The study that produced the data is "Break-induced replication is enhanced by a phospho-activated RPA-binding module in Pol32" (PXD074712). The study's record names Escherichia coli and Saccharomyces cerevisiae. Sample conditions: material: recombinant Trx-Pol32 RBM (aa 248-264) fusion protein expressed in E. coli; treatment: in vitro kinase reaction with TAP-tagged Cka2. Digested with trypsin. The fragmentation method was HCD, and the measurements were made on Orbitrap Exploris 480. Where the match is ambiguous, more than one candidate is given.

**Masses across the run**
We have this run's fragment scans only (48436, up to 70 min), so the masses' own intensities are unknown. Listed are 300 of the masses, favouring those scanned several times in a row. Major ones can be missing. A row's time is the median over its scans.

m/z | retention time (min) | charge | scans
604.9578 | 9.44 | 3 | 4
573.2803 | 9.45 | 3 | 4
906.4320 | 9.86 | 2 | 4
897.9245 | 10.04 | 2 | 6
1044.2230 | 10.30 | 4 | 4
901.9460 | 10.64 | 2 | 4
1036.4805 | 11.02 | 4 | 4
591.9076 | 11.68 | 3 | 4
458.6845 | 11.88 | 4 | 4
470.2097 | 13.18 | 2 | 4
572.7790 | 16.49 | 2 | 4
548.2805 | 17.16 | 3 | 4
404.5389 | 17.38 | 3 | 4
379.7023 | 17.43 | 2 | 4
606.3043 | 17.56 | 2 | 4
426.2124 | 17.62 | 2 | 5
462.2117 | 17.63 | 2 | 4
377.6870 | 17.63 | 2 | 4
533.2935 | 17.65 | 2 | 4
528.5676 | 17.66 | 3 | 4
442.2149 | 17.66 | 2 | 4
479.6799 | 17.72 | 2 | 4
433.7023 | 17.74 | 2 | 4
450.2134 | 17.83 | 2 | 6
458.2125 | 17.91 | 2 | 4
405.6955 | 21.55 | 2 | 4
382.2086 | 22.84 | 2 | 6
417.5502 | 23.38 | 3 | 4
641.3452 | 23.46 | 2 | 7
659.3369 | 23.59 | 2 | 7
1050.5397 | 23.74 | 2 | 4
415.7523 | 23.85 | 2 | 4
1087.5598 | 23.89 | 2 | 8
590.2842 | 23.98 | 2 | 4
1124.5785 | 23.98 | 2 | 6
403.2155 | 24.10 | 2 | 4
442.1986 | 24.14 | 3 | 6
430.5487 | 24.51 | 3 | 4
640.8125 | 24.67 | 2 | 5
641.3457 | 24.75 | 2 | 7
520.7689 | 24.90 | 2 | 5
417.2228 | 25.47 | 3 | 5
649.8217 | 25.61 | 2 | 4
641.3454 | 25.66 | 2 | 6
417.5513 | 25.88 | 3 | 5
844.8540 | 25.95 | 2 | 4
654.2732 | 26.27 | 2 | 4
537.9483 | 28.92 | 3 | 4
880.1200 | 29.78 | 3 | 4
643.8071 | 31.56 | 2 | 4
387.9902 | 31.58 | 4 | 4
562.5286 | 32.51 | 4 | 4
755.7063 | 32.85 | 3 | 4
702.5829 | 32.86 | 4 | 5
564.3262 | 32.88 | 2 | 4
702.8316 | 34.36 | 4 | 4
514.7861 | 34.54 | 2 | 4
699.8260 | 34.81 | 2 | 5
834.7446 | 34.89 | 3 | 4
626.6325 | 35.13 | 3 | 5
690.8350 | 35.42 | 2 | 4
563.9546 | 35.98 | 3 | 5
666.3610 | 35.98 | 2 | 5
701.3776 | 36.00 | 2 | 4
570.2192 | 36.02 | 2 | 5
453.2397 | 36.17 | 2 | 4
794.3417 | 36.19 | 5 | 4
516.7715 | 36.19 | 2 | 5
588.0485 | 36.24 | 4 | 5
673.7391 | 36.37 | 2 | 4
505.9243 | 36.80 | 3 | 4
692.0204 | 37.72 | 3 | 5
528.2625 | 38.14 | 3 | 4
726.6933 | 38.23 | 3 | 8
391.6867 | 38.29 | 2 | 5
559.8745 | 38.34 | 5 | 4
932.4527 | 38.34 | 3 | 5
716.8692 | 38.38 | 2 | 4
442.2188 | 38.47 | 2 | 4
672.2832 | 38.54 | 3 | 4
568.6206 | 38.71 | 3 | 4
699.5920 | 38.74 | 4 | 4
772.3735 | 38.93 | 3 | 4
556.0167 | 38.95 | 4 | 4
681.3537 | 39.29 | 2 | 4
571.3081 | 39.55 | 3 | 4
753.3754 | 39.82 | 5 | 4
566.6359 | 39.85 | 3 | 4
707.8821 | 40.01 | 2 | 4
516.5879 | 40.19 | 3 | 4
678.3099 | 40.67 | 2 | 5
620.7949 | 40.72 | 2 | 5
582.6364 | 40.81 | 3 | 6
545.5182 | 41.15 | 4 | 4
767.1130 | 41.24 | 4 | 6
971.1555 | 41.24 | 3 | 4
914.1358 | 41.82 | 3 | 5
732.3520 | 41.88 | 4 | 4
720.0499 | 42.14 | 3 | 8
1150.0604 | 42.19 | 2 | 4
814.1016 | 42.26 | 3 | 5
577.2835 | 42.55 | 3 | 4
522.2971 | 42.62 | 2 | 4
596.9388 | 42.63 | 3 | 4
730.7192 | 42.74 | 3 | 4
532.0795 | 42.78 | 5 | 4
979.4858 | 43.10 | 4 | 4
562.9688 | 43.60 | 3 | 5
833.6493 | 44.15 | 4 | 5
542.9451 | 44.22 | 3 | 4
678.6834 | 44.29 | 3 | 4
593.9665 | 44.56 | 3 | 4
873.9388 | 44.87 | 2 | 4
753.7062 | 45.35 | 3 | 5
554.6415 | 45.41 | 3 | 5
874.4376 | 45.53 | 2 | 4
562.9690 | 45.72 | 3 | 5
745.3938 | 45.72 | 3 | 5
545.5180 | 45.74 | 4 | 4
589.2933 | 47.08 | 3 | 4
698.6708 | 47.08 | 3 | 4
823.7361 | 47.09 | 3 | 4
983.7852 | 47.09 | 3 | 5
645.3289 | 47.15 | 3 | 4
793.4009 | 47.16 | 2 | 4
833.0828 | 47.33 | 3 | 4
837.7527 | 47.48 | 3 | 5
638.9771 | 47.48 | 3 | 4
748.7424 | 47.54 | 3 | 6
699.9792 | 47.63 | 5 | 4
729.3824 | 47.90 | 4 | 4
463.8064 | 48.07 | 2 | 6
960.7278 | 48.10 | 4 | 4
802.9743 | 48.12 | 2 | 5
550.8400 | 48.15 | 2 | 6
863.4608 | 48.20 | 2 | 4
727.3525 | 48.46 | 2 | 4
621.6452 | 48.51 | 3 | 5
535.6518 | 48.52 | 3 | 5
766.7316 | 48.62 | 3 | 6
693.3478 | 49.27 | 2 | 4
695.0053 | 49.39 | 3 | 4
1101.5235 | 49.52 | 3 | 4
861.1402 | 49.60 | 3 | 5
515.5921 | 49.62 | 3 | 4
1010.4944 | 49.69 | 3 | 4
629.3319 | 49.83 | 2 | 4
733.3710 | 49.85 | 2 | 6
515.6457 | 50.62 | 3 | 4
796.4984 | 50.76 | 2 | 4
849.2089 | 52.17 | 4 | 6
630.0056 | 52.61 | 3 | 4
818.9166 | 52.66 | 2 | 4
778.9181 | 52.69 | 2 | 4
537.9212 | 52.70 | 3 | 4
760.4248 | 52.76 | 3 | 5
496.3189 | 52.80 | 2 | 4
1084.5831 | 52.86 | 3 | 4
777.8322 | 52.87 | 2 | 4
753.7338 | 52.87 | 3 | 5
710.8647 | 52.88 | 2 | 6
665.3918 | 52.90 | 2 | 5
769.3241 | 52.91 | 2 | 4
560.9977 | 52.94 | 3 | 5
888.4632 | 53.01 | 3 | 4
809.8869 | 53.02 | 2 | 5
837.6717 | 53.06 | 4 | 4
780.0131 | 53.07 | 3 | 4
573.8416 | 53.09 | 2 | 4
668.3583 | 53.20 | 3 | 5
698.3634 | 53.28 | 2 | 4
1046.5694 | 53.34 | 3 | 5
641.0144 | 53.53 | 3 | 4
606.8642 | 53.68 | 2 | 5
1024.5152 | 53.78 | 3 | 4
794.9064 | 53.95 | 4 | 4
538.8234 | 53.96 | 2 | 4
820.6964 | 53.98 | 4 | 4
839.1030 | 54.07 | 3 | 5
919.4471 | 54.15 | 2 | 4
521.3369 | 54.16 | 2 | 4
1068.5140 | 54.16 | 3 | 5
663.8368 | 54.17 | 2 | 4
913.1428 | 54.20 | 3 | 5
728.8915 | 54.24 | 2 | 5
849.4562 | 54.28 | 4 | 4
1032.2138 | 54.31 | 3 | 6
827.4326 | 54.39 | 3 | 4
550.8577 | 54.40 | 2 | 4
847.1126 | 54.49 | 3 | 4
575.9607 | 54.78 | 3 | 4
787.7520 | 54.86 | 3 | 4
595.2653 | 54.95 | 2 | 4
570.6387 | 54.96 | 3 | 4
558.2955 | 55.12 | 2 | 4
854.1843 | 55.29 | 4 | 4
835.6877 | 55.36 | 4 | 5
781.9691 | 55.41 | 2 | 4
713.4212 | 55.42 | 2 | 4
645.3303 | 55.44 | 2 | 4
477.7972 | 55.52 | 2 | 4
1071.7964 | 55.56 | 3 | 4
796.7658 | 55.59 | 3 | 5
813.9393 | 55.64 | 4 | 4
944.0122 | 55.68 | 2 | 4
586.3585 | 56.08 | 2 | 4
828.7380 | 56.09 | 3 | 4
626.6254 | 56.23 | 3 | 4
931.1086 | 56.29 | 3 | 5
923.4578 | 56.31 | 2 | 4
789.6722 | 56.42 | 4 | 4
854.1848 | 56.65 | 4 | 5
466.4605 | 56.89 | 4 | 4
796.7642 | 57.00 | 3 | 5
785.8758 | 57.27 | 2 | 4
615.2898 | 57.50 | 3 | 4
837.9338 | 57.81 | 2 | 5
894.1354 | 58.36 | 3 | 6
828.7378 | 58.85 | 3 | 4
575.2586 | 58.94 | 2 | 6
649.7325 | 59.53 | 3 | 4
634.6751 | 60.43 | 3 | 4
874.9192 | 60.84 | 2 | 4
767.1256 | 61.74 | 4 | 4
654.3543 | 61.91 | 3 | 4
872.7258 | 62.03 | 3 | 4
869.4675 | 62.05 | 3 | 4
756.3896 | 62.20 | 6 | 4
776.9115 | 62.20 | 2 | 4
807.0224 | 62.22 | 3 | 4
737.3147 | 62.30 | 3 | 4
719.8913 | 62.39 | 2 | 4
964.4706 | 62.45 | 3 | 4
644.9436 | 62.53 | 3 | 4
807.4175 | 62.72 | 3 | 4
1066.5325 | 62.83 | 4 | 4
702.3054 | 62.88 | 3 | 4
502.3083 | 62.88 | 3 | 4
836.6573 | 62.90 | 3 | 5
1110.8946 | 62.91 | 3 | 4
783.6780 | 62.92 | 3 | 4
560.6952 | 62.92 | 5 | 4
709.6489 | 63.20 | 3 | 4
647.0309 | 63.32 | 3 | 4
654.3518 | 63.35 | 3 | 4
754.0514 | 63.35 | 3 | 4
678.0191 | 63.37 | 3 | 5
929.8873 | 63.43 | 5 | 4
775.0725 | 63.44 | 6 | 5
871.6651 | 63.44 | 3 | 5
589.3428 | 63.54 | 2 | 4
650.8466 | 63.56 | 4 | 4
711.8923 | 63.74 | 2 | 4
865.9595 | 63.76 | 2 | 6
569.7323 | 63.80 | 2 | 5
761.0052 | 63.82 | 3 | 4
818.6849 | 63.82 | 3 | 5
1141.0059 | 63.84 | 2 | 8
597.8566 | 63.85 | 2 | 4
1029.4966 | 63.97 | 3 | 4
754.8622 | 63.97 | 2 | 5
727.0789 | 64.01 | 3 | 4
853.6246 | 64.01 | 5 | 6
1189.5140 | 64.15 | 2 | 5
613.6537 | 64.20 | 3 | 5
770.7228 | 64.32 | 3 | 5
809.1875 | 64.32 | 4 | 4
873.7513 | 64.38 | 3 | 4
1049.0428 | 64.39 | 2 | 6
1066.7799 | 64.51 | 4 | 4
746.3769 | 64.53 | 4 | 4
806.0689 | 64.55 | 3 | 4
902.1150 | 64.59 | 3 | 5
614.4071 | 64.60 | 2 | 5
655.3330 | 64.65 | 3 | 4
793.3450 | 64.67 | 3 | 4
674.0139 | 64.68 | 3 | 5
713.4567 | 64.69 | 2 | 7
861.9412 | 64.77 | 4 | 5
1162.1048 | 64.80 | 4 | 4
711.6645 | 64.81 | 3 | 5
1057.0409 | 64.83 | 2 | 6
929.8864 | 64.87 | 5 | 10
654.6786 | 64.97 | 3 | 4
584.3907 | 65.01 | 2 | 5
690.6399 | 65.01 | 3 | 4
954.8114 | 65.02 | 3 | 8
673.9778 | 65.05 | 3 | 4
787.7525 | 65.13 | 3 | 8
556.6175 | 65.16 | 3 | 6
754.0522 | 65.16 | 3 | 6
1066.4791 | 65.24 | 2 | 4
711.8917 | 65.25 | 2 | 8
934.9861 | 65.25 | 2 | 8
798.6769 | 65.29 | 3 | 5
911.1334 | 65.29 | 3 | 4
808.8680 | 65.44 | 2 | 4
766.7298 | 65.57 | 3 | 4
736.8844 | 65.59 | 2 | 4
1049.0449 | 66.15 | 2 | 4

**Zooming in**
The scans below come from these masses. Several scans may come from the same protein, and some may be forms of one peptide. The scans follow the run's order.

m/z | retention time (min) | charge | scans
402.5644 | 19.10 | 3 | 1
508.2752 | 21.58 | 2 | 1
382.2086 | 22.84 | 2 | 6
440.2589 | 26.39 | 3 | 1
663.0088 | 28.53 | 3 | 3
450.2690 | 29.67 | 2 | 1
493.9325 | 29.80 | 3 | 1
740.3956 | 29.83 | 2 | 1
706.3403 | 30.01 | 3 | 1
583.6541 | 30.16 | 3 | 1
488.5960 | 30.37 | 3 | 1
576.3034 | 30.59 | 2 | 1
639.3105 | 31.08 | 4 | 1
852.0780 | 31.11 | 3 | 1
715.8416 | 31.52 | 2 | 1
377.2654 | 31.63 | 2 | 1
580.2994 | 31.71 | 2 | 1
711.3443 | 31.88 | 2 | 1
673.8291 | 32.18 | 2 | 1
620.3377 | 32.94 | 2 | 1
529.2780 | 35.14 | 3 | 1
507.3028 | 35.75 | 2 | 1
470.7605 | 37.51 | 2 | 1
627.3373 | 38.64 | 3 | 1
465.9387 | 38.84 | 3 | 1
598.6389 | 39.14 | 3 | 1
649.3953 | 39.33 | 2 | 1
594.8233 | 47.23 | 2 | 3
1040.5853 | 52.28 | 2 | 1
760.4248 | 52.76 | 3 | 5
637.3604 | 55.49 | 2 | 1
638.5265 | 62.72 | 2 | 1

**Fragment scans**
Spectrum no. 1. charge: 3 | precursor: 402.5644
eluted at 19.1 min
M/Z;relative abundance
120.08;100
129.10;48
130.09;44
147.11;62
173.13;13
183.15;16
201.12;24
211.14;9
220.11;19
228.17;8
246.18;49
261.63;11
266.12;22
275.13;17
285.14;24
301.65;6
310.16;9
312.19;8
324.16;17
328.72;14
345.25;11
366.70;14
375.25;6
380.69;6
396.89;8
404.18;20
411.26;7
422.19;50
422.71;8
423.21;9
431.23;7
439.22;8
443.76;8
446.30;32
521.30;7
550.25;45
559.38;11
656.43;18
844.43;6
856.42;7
Ion assignments:
147.11: y1 +K
246.18: y2 +V
345.25: y3 +V
173.13: y3^2
446.30: y4 +T
559.38: y5 +L
656.43: y6 +P
328.72: y6^2
285.14: b2 +FH
422.19: b3 +H
550.25: b4 +Q
324.16: b5^2 +P
380.69: b6^2 +L
431.23: b7^2 +T
129.10: y1-H2O
130.09: y1-NH3
228.17: y2-H2O
521.30: y9-NH3^2
404.18: b3-H2O
422.71: b7-NH3^2
396.89: precursor-NH3^3
183.15: internal PL-CO
201.12: internal TV
211.14: internal PL
266.12: internal HQ
275.13: internal HH
312.19: internal PLT
411.26: internal PLTV
120.08: immonium F
Best candidate: FHHQPLTVVK
ID confidence: 99%
From: Fe(3+) dicitrate-binding periplasmic protein FecB (fecB, P15028)

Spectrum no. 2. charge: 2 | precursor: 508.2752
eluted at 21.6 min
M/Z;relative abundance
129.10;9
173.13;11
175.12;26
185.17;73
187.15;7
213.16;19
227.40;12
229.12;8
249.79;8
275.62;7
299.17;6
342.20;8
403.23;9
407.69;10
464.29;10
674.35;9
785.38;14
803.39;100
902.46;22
Ion assignments:
175.12: y1 +R
674.35: y5
803.39: y6 +E
902.46: y7 +V
213.16: b2 +IV
785.38: y6-H2O
185.17: a2
229.12: internal VE
Best candidate: IVEEELQR
ID confidence: 99%
From: Glutamate synthase [NADPH] large chain (gltB, P09831)

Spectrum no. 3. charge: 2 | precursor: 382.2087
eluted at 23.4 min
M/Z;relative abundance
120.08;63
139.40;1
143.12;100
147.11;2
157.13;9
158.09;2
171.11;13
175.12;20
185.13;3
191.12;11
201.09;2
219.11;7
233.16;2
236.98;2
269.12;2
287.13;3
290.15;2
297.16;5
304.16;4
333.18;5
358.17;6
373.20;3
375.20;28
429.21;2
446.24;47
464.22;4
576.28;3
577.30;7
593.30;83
Ion assignments:
175.12: y1 +R
304.16: y2 +E
375.20: y3 +A
446.24: y4 +A
593.30: y5 +F
297.16: y5^2
171.11: b2 +GI
158.09: y1-NH3
287.13: y2-NH3
358.17: y3-NH3
429.21: y4-NH3
576.28: y5-NH3
143.12: a2
373.20: precursor-H2O^2
191.12: internal FA-CO
201.09: internal AE
219.11: internal FA
290.15: internal FAA
120.08: immonium F
Best candidate: GIFAAER
ID confidence: 98%
From: Fe(3+) dicitrate-binding periplasmic protein FecB (fecB, P15028)

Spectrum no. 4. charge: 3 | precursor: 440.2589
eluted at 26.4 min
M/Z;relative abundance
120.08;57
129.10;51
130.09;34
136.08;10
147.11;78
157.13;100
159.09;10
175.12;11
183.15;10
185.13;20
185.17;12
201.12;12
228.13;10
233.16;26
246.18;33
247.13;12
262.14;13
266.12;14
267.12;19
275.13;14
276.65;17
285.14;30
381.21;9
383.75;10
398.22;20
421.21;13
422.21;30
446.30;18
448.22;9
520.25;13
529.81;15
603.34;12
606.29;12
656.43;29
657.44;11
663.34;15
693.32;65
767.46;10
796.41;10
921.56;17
Against scan 1, this peptide measures about 113.08 Da heavier. The peaks in common include scan 1's y1, y2, y4 and y6. Moved by the same mass: that scan's b2 to 398.22 (b3 here), b4 to 663.34 (b5 here).
Ion assignments:
147.11: y1 +K
246.18: y2 +V
446.30: y4 +TV
656.43: y6 +PL
921.56: y8 +HQ
529.81: y9^2 +H
603.34: y10^2 +F
398.22: b3 +IFH
663.34: b5 +HQ
129.10: y1-H2O
130.09: y1-NH3
767.46: y7-NH3
383.75: y7-H2O^2
233.16: a2
201.12: internal TV
247.13: internal HH-CO
266.12: internal HQ
275.13: internal HH
285.14: internal FH
120.08: immonium F
Best candidate: IFHHQPLTVVK
ID confidence: 99%
From: Fe(3+) dicitrate-binding periplasmic protein FecB (fecB, P15028)

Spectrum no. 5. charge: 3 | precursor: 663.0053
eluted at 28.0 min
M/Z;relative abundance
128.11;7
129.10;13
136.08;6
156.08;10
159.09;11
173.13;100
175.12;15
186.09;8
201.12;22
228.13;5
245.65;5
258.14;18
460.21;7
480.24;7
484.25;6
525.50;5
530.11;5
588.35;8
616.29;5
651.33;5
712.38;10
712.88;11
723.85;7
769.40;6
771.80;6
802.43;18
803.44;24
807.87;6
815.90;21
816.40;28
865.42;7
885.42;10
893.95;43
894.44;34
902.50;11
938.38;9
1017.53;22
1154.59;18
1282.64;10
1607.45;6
Ion assignments:
175.12: y1 +R
588.35: y5
803.44: y7 +SQ
902.50: y8 +V
1017.53: y9 +D
1154.59: y10 +H
1282.64: y11 +Q
815.90: y14^2 +GQY
865.42: y15^2 +V
893.95: y16^2 +G
201.12: b2 +SI
258.14: b3 +G
885.42: y16-NH3^2
816.40: b8-NH3
173.13: a2
186.09: internal GQ
136.08: immonium Y
Best candidate: SIGVGQYQHDVSQTQLAR
ID confidence: 99%
From: Protein YhgF (yhgF, P46837)

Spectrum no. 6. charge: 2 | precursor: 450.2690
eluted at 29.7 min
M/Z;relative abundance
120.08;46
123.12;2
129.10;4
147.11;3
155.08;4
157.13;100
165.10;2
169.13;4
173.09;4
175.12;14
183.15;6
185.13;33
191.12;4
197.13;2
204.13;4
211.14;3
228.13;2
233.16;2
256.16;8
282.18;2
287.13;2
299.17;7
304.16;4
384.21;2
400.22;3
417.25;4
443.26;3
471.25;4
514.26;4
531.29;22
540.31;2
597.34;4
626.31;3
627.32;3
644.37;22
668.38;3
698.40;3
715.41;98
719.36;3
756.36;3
Ion assignments:
175.12: y1 +R
304.16: y2 +E
417.25: y3 +L
531.29: y4 +N
644.37: y5 +L
715.41: y6 +A
185.13: b2 +AI
256.16: b3 +A
287.13: y2-NH3
400.22: y3-NH3
514.26: y4-NH3
157.13: a2
228.13: internal LN
299.17: internal ALN
Best candidate: AIALNLER
ID confidence: 99%
From: ATP synthase subunit alpha (atpA, P0ABB2)

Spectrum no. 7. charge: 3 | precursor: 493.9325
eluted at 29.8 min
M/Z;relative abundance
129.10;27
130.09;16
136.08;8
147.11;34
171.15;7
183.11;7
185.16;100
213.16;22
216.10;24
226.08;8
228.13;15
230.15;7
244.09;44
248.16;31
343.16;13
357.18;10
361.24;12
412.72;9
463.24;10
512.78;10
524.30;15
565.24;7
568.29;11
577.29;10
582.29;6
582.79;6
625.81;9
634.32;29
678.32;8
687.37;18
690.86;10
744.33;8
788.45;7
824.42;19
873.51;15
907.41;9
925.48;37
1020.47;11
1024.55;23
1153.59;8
Ion assignments:
147.11: y1 +K
248.16: y2 +T
361.24: y3 +L
524.30: y4 +Y
687.37: y5 +Y
824.42: y6 +H
412.72: y6^2
925.48: y7 +T
463.24: y7^2
1024.55: y8 +V
512.78: y8^2
1153.59: y9 +E
577.29: y9^2
634.32: y10^2 +N
690.86: y11^2 +L
213.16: b2 +VL
129.10: y1-H2O
130.09: y1-NH3
230.15: y2-H2O
568.29: y9-H2O^2
625.81: y10-NH3^2
185.16: a2
216.10: internal NE-CO
226.08: internal NE-H2O
228.13: internal LN
244.09: internal NE
343.16: internal NEV
357.18: internal LNE
565.24: internal THYY
136.08: immonium Y
Best candidate: VLNEVTHYYLTK
ID confidence: 99%
From: Multidrug efflux pump subunit AcrB (acrB, P31224)

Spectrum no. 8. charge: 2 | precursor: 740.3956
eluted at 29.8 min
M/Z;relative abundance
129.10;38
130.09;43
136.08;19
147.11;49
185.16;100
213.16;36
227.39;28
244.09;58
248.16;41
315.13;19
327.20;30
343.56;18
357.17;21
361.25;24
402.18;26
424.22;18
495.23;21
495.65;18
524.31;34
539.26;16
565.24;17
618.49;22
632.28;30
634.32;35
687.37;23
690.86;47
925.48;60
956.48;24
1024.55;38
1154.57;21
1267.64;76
The same neutral mass as scan 7, at another charge and at about the same time. Recurring here: that scan's y2, y3, y4, y5, y7, y8, y10^2 and y11^2.
Ion assignments:
147.11: y1 +K
248.16: y2 +T
361.25: y3 +L
524.31: y4 +Y
687.37: y5 +Y
925.48: y7 +TH
1024.55: y8 +V
1267.64: y10 +NE
634.32: y10^2
690.86: y11^2 +L
213.16: b2 +VL
327.20: b3 +N
956.48: b8
129.10: y1-H2O
130.09: y1-NH3
185.16: a2
244.09: internal NE
402.18: internal THY
565.24: internal THYY
136.08: immonium Y
Best candidate: VLNEVTHYYLTK
ID confidence: 99%
From: Multidrug efflux pump subunit AcrB (acrB, P31224)

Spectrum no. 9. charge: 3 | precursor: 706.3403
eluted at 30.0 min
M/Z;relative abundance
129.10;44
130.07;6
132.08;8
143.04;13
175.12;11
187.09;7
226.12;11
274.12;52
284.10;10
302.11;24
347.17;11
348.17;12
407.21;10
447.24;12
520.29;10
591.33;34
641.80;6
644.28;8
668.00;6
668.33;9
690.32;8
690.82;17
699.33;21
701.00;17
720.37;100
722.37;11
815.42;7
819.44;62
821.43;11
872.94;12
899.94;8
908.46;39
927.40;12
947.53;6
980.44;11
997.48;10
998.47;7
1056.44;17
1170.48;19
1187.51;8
Ion assignments:
175.12: y1 +R
407.21: y3 +TM
520.29: y4 +I
591.33: y5 +A
720.37: y6 +E
819.44: y7 +V
947.53: y8 +K
815.42: y14^2
872.94: y15^2 +D
908.46: y16^2 +A
668.00: y17^3 +W
302.11: b2 +DW
644.28: b5 +ADR
927.40: b8 +PGE
1056.44: b9 +E
1170.48: b10 +N
699.33: b12^2 +KV
899.94: y16-NH3^2
284.10: b2-H2O
690.32: b12-H2O^2
690.82: b12-NH3^2
274.12: a2
Best candidate: DWADRPGEENKVEAITMR
ID confidence: 99%
From: Multidrug efflux pump subunit AcrB (acrB, P31224)

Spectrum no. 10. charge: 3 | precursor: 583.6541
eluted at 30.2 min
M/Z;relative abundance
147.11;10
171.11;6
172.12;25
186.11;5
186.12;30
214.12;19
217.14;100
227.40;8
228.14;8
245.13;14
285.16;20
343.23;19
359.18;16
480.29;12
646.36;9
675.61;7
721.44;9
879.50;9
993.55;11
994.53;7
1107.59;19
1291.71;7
Ion assignments:
147.11: y1 +K
343.23: y3 +PV
480.29: y4 +H
721.44: y6 +LQ
879.50: y8 +GT
993.55: y9 +N
1107.59: y10 +N
1291.71: y12 +AL
646.36: y12^2
245.13: b2 +MI
359.18: b3 +N
217.14: a2
171.11: internal VA
186.12: internal NV-CO
214.12: internal NV
228.14: internal IN
285.16: internal NVA
Best candidate: MINVALNNGTLQHPVK
ID confidence: 99%
From: Small ribosomal subunit protein uS5 (rpsE, P0A7W3)

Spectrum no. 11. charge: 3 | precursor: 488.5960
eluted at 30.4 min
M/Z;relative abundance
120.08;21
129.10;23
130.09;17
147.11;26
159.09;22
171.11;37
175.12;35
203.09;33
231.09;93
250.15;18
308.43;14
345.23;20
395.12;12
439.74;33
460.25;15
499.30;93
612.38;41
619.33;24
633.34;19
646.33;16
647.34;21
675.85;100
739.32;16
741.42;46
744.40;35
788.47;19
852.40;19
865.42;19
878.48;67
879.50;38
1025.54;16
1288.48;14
Ion assignments:
175.12: y1 +R
499.30: y4 +PIN
250.15: y4^2
612.38: y5 +I
741.42: y6 +E
878.48: y7 +H
439.74: y7^2
1025.54: y8 +F
647.34: y11^2 +GPN
675.85: y12^2 +G
171.11: b2 +LG
852.40: b8
120.08: immonium F
Best candidate: LGGPNFHEIPINR
ID confidence: 99%
From: Catalase HPII (katE, P21179)

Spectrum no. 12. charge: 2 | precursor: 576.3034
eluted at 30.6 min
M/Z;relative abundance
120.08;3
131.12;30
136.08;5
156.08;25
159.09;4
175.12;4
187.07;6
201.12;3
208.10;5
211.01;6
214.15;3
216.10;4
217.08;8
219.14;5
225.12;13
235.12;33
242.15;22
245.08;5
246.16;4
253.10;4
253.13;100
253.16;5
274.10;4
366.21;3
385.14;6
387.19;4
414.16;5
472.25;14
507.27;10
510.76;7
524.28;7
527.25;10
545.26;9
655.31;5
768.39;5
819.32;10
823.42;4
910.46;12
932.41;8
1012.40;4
Ion assignments:
156.08: y1 +H
253.13: y2 +P
366.21: y3 +I
524.28: y5 +SA
910.46: y9
242.15: b2 +IQ
235.12: y2-H2O
510.76: y10-H2O^2
225.12: b2-NH3
768.39: b8-H2O
214.15: a2
187.07: internal GE
201.12: internal LS
216.10: internal QS
274.10: internal SGE
387.19: internal SGEL
Best candidate: IQSGELSAIPH
ID confidence: 99%
From: D-tagatose-1,6-bisphosphate aldolase subunit GatZ (gatZ, P0C8J8)

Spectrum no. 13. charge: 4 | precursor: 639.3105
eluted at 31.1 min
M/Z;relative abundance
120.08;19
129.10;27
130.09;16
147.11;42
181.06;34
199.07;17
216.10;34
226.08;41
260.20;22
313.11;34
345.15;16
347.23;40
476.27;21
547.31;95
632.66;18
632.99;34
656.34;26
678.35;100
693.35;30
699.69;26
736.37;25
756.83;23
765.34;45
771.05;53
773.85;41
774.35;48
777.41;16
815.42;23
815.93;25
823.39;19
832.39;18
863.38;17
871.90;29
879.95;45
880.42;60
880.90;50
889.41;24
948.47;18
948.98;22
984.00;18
Ion assignments:
147.11: y1 +K
260.20: y2 +L
347.23: y3 +S
476.27: y4 +E
547.31: y5 +A
678.35: y6 +M
777.41: y7 +V
815.42: y15^2
879.95: y16^2 +E
948.47: y17^2 +H
632.66: y17^3
984.00: y18^2 +A
656.34: y18^3
771.05: y21^3 +SQE
832.39: b15^2
889.41: b16^2 +N
129.10: y1-H2O
130.09: y1-NH3
226.08: b2-H2O
313.11: b3-H2O
773.85: b14-H2O^2
774.35: b14-NH3^2
823.39: b15-H2O^2
880.90: b16-NH3^2
216.10: a2
632.99: y17^3+i
948.98: y17^2+i
Best candidate: ENSQEAHEAIRPSDVNVMAESLK
ID confidence: 99%
From: DNA topoisomerase 1 (topA, P06612)

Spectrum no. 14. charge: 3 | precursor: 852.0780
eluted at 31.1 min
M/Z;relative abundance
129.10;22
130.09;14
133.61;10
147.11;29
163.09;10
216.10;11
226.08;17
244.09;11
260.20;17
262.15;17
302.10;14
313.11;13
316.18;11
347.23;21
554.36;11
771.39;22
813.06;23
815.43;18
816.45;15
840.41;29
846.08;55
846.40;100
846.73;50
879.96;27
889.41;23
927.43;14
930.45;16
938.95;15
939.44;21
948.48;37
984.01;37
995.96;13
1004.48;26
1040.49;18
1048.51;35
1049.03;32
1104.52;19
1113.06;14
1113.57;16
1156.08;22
Same neutral mass as scan 13, in a different charge state and at about the same time. Recurring here: that scan's b16^2, y1, y2, y3, y15^2, y16^2, y17^2 and y18^2.
Ion assignments:
147.11: y1 +K
260.20: y2 +L
347.23: y3 +S
815.43: y15^2
879.96: y16^2 +E
948.48: y17^2 +H
984.01: y18^2 +A
1048.51: y19^2 +E
1156.08: y21^2 +SQ
244.09: b2 +EN
889.41: b16^2
938.95: b17^2 +V
1004.48: b18^2 +M
1104.52: b20^2 +AE
129.10: y1-H2O
130.09: y1-NH3
226.08: b2-H2O
313.11: b3-H2O
930.45: b17-NH3^2
995.96: b18-NH3^2
216.10: a2
846.08: precursor-H2O^3
846.40: precursor-NH3^3
Best candidate: ENSQEAHEAIRPSDVNVMAESLK
ID confidence: 99%
From: DNA topoisomerase 1 (topA, P06612)

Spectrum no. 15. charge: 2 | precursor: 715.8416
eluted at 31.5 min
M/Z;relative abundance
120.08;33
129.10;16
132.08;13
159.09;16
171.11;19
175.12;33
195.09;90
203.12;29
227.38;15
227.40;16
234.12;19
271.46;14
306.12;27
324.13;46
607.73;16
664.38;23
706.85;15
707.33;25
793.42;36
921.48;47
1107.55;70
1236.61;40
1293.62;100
Ion assignments:
175.12: y1 +R
664.38: y6
793.42: y7 +E
921.48: y8 +Q
1107.55: y9 +W
1236.61: y10 +E
1293.62: y11 +G
195.09: b2 +HG
324.13: b3 +E
306.12: b3-H2O
706.85: precursor-H2O^2
707.33: precursor-NH3^2
120.08: immonium F
159.09: immonium W
Best candidate: HGEWQEASLAFR
ID confidence: 99%
From: Protein HemY (hemY, P0ACB9)

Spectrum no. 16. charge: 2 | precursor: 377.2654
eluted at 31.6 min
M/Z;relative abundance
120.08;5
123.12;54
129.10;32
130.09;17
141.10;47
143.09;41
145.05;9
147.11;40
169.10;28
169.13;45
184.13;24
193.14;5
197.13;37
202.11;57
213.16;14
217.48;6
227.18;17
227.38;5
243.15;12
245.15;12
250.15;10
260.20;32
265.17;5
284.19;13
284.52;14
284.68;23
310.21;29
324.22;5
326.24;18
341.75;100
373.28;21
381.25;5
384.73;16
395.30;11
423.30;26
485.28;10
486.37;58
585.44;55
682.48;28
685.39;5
Ion assignments:
147.11: y1 +K
260.20: y2 +L
373.28: y3 +L
486.37: y4 +L
585.44: y5 +V
682.48: y6 +P
341.75: y6^2
169.10: b2 +AP
381.25: b4 +VL
129.10: y1-H2O
130.09: y1-NH3
250.15: b3-H2O
141.10: a2
169.13: internal PV-CO
197.13: internal PV
213.16: internal VL
227.18: internal LL
310.21: internal PVL
326.24: internal VLL
423.30: internal PVLL
Best candidate: APVLLLK
ID confidence: 99%
From: Fe(3+) dicitrate-binding periplasmic protein FecB (fecB, P15028)

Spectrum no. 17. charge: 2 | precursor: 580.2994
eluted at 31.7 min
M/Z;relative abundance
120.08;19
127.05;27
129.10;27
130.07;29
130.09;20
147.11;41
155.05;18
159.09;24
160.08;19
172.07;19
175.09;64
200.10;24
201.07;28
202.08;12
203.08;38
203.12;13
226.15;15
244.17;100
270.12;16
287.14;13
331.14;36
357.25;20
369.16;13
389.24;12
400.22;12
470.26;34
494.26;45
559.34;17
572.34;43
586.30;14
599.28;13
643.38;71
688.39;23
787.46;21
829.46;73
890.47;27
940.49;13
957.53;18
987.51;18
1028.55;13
Ion assignments:
147.11: y1 +K
244.17: y2 +P
357.25: y3 +L
572.34: y5 +SQ
643.38: y6 +A
829.46: y7 +W
957.53: y8 +Q
1028.55: y9 +A
203.08: b2 +MA
331.14: b3 +Q
129.10: y1-H2O
130.09: y1-NH3
226.15: y2-H2O
940.49: y8-NH3
470.26: y8-H2O^2
175.09: a2
200.10: internal AQ
287.14: internal ASQ
400.22: internal ASQL
159.09: immonium W
Best candidate: MAQWASQLPK
ID confidence: 99%
From: Fe(3+) dicitrate-binding periplasmic protein FecB (fecB, P15028)

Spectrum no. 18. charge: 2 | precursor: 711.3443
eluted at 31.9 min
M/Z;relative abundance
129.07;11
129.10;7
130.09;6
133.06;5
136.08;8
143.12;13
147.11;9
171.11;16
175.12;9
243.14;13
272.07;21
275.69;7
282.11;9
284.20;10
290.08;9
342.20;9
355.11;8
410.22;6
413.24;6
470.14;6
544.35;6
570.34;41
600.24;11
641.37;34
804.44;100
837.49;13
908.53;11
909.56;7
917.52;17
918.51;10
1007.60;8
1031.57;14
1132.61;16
Ion assignments:
175.12: y1 +R
570.34: y5
641.37: y6 +A
804.44: y7 +Y
917.52: y8 +I
1031.57: y9 +N
1132.61: y10 +T
290.08: b2 +EC[Carbamidomethyl]
272.07: b2-H2O
600.24: b5-H2O
136.08: immonium Y
Best candidate: EC[Carbamidomethyl]TNIYAPLANR
ID confidence: 99%
From: GTP pyrophosphokinase (relA, P0AG22)
Probably mixed in: AVLEVAGVHNVLAK, charge 2, m/z 710.42; its peaks: y1 147.11, b2 171.11, b3 284.20, b4 413.24, y5 544.35, y9 908.53, y10 1007.60

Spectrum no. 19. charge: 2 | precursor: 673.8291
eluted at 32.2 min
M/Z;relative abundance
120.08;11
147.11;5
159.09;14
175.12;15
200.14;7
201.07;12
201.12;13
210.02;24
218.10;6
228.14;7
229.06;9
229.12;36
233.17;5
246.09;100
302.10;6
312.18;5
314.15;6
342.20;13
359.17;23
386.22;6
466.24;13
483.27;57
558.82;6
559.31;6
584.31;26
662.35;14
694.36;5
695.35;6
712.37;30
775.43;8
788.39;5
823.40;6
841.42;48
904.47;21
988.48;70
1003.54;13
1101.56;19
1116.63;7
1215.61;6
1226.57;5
Ion assignments:
175.12: y1 +R
386.22: y3 +PN
483.27: y4 +P
584.31: y5 +T
712.37: y6 +Q
841.42: y7 +E
988.48: y8 +F
1101.56: y9 +I
1215.61: y10 +N
246.09: b2 +MN
359.17: b3 +I
466.24: y4-NH3
694.36: y6-H2O
695.35: y6-NH3
823.40: y7-H2O
229.06: b2-NH3
218.10: a2
200.14: internal NI-CO
228.14: internal NI
120.08: immonium F
Best candidate: MNIFEQTPPNR
ID confidence: 99%
From: Inner membrane protein YagU (yagU, P0AAA2)

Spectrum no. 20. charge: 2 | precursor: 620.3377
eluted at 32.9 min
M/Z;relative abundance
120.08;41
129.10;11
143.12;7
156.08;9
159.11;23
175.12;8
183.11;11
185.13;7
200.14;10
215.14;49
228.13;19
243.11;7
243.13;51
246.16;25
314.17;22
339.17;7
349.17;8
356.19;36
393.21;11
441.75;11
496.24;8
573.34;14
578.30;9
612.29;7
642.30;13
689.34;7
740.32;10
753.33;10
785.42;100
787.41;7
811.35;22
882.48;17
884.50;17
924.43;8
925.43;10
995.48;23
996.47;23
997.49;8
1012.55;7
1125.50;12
Ion assignments:
175.12: y1 +R
246.16: y2 +A
573.34: y5 +VID
785.42: y7 +PD
393.21: y7^2
1012.55: y9 +QV
228.13: b2 +LN
356.19: b3 +Q
339.17: b3-NH3
200.14: a2
Best candidate: LNQVPDVIDAR
ID confidence: 99%
From: GTP pyrophosphokinase (relA, P0AG22)
Probably mixed in: IEALAEDFSDK, charge 2, m/z 619.30; its peaks: b2 243.13, b3 314.17, y3 349.17, y4 496.24, y6 740.32, y7 811.35, y8 924.43

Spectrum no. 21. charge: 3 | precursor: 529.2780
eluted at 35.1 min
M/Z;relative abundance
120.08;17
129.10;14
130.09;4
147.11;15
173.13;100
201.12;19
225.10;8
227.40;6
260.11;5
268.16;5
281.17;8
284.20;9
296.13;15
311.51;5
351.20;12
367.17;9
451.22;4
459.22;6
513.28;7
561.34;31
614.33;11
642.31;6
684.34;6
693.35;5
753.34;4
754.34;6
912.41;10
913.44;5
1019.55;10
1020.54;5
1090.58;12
Ion assignments:
147.11: y1 +K
351.20: y3 +GF
561.34: y5 +PL
281.17: y5^2
1019.55: y9
1090.58: y10 +A
614.33: y11^2 +H
693.35: y13^2 +AS
201.12: b2 +SI
912.41: b9
129.10: y1-H2O
130.09: y1-NH3
173.13: a2
225.10: internal SH
268.16: internal PLG
296.13: internal ASH
367.17: internal ASHA
120.08: immonium F
Best candidate: SIASHATDELPLGFK
ID confidence: 99%
From: Probable multidrug ABC transporter ATP-binding protein YbhF (ybhF, P0A9U1)

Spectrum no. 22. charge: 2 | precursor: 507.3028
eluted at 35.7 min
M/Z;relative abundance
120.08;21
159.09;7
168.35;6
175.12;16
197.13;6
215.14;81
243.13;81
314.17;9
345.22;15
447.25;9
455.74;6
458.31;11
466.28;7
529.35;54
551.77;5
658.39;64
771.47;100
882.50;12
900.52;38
Ion assignments:
175.12: y1 +R
345.22: y3 +AV
458.31: y4 +I
529.35: y5 +A
658.39: y6 +E
771.47: y7 +I
900.52: y8 +E
243.13: b2 +IE
882.50: y8-H2O
215.14: a2
314.17: internal IEA
Best candidate: IEIEAIAVR
ID confidence: 50%
Other candidates: LEIEAIAVR [50%]
The sequence fits with Ile and with Leu.
From: 2-iminobutanoate/2-iminopropanoate deaminase (ridA, P0AF93) (or a close relative)

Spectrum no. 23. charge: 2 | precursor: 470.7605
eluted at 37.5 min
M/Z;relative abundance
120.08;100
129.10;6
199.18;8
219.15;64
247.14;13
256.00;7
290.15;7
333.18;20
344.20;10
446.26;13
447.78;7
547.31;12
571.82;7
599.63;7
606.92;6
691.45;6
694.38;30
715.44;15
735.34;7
Ion assignments:
333.18: y3 +ADK
446.26: y4 +I
547.31: y5 +T
694.38: y6 +F
247.14: b2 +FV
129.10: y1-H2O
219.15: a2
120.08: immonium F
Best candidate: FVFTIADK
ID confidence: 99%
From: D-tagatose-1,6-bisphosphate aldolase subunit GatZ (gatZ, P0C8J8)

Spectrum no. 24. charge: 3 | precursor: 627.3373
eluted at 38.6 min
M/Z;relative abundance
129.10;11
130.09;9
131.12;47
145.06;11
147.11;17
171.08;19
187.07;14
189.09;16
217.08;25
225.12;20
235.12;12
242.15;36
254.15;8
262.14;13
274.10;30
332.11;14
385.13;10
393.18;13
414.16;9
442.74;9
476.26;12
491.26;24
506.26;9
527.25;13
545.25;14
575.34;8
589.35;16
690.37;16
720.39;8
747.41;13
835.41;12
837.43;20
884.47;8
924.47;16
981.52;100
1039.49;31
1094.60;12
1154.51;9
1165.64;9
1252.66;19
Relative to scan 12, this peptide measures about 728.40 Da heavier. Shared peaks include scan 12's b2. Shifted by that mass: scan 12's y1 to 884.47 (y7 here), y2 to 981.52 (y8 here), y3 to 1094.60 (y9 here), y5 to 1252.66 (y11 here).
Ion assignments:
147.11: y1 +K
262.14: y2 +D
393.18: y3 +M
506.26: y4 +I
747.41: y6 +QL
884.47: y7 +H
442.74: y7^2
981.52: y8 +P
491.26: y8^2
1094.60: y9 +I
1165.64: y10 +A
1252.66: y11 +S
242.15: b2 +IQ
129.10: y1-H2O
130.09: y1-NH3
225.12: b2-NH3
145.06: internal SG
187.07: internal GE
235.12: internal PH
274.10: internal SGE
476.26: internal IPHQ
589.35: internal PHQLI
720.39: internal PHQLIM
Best candidate: IQSGELSAIPHQLIMDK
ID confidence: 99%
From: D-tagatose-1,6-bisphosphate aldolase subunit GatZ (gatZ, P0C8J8)

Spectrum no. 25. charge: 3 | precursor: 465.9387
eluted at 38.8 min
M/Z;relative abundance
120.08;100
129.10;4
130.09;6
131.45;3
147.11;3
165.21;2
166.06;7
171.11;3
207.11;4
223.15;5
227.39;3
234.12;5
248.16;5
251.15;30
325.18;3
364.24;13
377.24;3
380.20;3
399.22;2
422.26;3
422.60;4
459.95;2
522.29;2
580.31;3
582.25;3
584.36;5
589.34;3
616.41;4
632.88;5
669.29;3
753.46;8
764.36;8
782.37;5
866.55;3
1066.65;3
Ion assignments:
147.11: y1 +K
248.16: y2 +T
616.41: y6
753.46: y7 +H
377.24: y7^2
866.55: y8 +I
1066.65: y10 +SL
584.36: y11^2 +T
632.88: y12^2 +P
422.26: y12^3
129.10: y1-H2O
130.09: y1-NH3
422.60: y12^3+i
Best candidate: MPTSLIHALALTK
ID confidence: 99%
From: Fumarate hydratase class II (fumC, Q8X769)

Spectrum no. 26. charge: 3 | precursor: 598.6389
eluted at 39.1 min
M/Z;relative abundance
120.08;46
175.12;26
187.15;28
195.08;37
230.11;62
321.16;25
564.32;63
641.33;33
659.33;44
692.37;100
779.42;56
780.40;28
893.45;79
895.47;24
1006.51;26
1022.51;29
Ion assignments:
175.12: y1 +R
564.32: y4 +FIE
692.37: y6 +GA
779.42: y7 +S
893.45: y8 +N
1022.51: y9 +E
230.11: b2 +TQ
659.33: b6
641.33: b6-H2O
120.08: immonium F
Best candidate: TQTLSQLENSGAFIER
ID confidence: 99%
From: Glycine dehydrogenase (decarboxylating) (gcvP, Q8XD33)

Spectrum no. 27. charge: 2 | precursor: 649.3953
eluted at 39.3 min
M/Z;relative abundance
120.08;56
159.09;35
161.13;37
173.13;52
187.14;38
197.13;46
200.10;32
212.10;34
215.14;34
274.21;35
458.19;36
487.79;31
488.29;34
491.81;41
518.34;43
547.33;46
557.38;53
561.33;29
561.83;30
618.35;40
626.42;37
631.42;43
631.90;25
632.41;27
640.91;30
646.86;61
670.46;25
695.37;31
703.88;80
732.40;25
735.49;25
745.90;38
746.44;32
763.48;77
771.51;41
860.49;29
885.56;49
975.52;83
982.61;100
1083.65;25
Ion assignments:
557.38: y5
670.46: y6 +I
771.51: y7 +T
885.56: y8 +N
982.61: y9 +P
491.81: y9^2
1083.65: y10 +T
215.14: b2 +LT
197.13: b2-H2O
187.14: a2
Best candidate: LTTPNTIVLAVR
ID confidence: 99%
From: Murein tetrapeptide carboxypeptidase (ldcA, P76008)

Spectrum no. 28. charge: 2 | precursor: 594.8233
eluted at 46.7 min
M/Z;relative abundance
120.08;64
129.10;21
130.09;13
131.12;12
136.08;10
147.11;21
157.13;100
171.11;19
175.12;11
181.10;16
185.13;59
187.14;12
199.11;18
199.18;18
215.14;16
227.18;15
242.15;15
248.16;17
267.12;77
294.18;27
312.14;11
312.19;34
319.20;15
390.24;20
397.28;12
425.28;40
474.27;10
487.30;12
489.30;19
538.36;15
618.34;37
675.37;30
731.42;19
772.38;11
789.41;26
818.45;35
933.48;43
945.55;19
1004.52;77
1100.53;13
Ion assignments:
175.12: y1 +R
487.30: y4 +QLA
618.34: y5 +M
731.42: y6 +L
818.45: y7 +S
933.48: y8 +D
1004.52: y9 +A
185.13: b2 +AL
157.13: a2
Best candidate: ALADSLMQLAR
ID confidence: 99%
From: Lactose operon repressor (lacI, P03023)

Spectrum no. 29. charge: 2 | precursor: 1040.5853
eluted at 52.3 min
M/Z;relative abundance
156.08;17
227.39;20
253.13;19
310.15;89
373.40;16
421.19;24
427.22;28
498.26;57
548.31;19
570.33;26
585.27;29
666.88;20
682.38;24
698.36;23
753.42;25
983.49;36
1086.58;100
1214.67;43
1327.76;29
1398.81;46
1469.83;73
Ion assignments:
1086.58: y10
1214.67: y11 +K
1327.76: y12 +L
1398.81: y13 +A
1469.83: y14 +A
427.22: b4
498.26: b5 +A
682.38: b7 +IA
753.42: b8 +A
Best candidate: PSLEAIAALKPDLIIADSSR
ID confidence: 90%
From: Fe(3+) dicitrate-binding periplasmic protein FecB (fecB, P15028)

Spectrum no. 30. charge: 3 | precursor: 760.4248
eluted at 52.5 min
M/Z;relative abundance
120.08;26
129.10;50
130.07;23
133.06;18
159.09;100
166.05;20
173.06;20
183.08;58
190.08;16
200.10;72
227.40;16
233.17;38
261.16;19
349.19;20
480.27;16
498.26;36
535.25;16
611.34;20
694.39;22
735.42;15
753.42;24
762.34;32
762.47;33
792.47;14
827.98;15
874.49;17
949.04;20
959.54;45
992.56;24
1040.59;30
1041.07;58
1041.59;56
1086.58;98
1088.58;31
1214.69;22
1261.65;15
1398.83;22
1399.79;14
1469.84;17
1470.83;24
Compared with scan 29, the neutral mass is about 199.10 Da heavier. The peaks in common include scan 29's y10, y11 and y14.
Ion assignments:
349.19: y3 +SSR
535.25: y5 +AD
874.49: y8 +LII
1086.58: y10 +PD
1214.69: y11 +K
1469.84: y14 +AAL
735.42: y14^2
1040.59: y20^2
200.10: b2 +AQ
183.08: b2-NH3
694.39: b14-H2O^2
498.26: internal PSLEA
611.34: internal PSLEAI
1470.83: y14+i
Best candidate: AQPSLEAIAALKPDLIIADSSR
ID confidence: 90%
From: Fe(3+) dicitrate-binding periplasmic protein FecB (fecB, P15028)

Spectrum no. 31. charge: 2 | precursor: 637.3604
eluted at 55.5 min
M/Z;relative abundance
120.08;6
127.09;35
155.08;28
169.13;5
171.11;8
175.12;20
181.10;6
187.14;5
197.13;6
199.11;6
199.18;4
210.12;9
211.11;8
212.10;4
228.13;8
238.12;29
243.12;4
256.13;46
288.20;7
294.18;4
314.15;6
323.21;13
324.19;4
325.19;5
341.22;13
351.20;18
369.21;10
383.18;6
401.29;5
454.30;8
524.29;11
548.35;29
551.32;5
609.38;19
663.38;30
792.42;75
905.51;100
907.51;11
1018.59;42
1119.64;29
Ion assignments:
175.12: y1 +R
288.20: y2 +L
401.29: y3 +I
548.35: y4 +F
663.38: y5 +D
792.42: y6 +E
905.51: y7 +L
1018.59: y8 +L
1119.64: y9 +T
155.08: b2 +GP
256.13: b3 +T
369.21: b4 +L
551.32: y9-H2O^2
238.12: b3-H2O
351.20: b4-H2O
127.09: a2
228.13: a3
341.22: a4
171.11: internal PT-CO
181.10: internal PT-H2O
199.11: internal PT
120.08: immonium F
Best candidate: GPTLLEDFILR
ID confidence: 99%
From: Catalase HPII (katE, P21179)

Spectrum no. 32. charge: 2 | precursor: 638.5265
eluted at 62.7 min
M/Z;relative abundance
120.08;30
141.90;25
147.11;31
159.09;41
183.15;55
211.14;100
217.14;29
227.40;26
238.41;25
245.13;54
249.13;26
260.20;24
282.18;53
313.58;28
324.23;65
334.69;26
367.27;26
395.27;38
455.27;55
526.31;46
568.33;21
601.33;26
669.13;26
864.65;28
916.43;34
Ion assignments: no assignments
Best candidate: no reliable match

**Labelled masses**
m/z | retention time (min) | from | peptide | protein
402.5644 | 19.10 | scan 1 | FHHQPLTVVK | fecB
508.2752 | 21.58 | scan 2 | IVEEELQR | gltB
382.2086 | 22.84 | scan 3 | GIFAAER | fecB
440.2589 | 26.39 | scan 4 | IFHHQPLTVVK | fecB
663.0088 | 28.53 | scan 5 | SIGVGQYQHDVSQTQLAR | yhgF
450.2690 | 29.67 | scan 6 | AIALNLER | atpA
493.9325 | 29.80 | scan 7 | VLNEVTHYYLTK | acrB
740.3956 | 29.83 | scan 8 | VLNEVTHYYLTK | acrB
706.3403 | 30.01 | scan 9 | DWADRPGEENKVEAITMR | acrB
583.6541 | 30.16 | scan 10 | MINVALNNGTLQHPVK | rpsE
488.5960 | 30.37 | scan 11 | LGGPNFHEIPINR | katE
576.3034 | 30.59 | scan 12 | IQSGELSAIPH | gatZ
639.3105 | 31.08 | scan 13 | ENSQEAHEAIRPSDVNVMAESLK | topA
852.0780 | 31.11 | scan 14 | ENSQEAHEAIRPSDVNVMAESLK | topA
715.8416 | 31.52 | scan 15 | HGEWQEASLAFR | hemY
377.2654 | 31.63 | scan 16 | APVLLLK | fecB
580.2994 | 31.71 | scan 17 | MAQWASQLPK | fecB
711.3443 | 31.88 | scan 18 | EC[Carbamidomethyl]TNIYAPLANR | relA
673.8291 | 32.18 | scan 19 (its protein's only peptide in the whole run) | MNIFEQTPPNR | yagU (rests on one peptide)
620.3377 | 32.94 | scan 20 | LNQVPDVIDAR | relA
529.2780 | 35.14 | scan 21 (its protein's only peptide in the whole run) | SIASHATDELPLGFK | ybhF (rests on one peptide)
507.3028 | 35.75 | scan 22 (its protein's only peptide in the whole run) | IEIEAIAVR (I or L uncertain) | ridA (or a close relative) (rests on one peptide)
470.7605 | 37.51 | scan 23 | FVFTIADK | gatZ
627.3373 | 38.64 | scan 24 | IQSGELSAIPHQLIMDK | gatZ
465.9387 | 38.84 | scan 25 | MPTSLIHALALTK | fumC
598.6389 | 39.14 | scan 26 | TQTLSQLENSGAFIER | gcvP
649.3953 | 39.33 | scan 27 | LTTPNTIVLAVR | ldcA
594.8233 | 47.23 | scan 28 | ALADSLMQLAR | lacI
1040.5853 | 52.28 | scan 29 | PSLEAIAALKPDLIIADSSR | fecB
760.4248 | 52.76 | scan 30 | AQPSLEAIAALKPDLIIADSSR | fecB
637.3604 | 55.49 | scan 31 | GPTLLEDFILR | katE
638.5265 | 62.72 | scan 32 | unknown | -

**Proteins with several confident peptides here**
- Scans 1, 3, 4, 16, 17, 29 and 30: 7 peptides of Fe(3+) dicitrate-binding periplasmic protein FecB (fecB, P15028). These scans cover residues 88-109, 121-127, 164-173, 276-282 and 290-300 of its 300 residues.
- Scans 7, 8 and 9: 2 peptides of Multidrug efflux pump subunit AcrB (acrB, P31224). These scans cover residues 590-601 and 633-650 of its 1049 residues.
- Scans 11 and 31: 2 peptides of Catalase HPII (katE, P21179). These scans cover residues 101-111 and 423-435 of its 753 residues.
- Scans 12, 23 and 24: 3 peptides of D-tagatose-1,6-bisphosphate aldolase subunit GatZ (gatZ, P0C8J8). These scans cover residues 67-74 and 390-406 of its 420 residues.
- Scans 18 and 20: 2 peptides of GTP pyrophosphokinase (relA, P0AG22). These scans cover residues 177-188 and 729-739 of its 744 residues.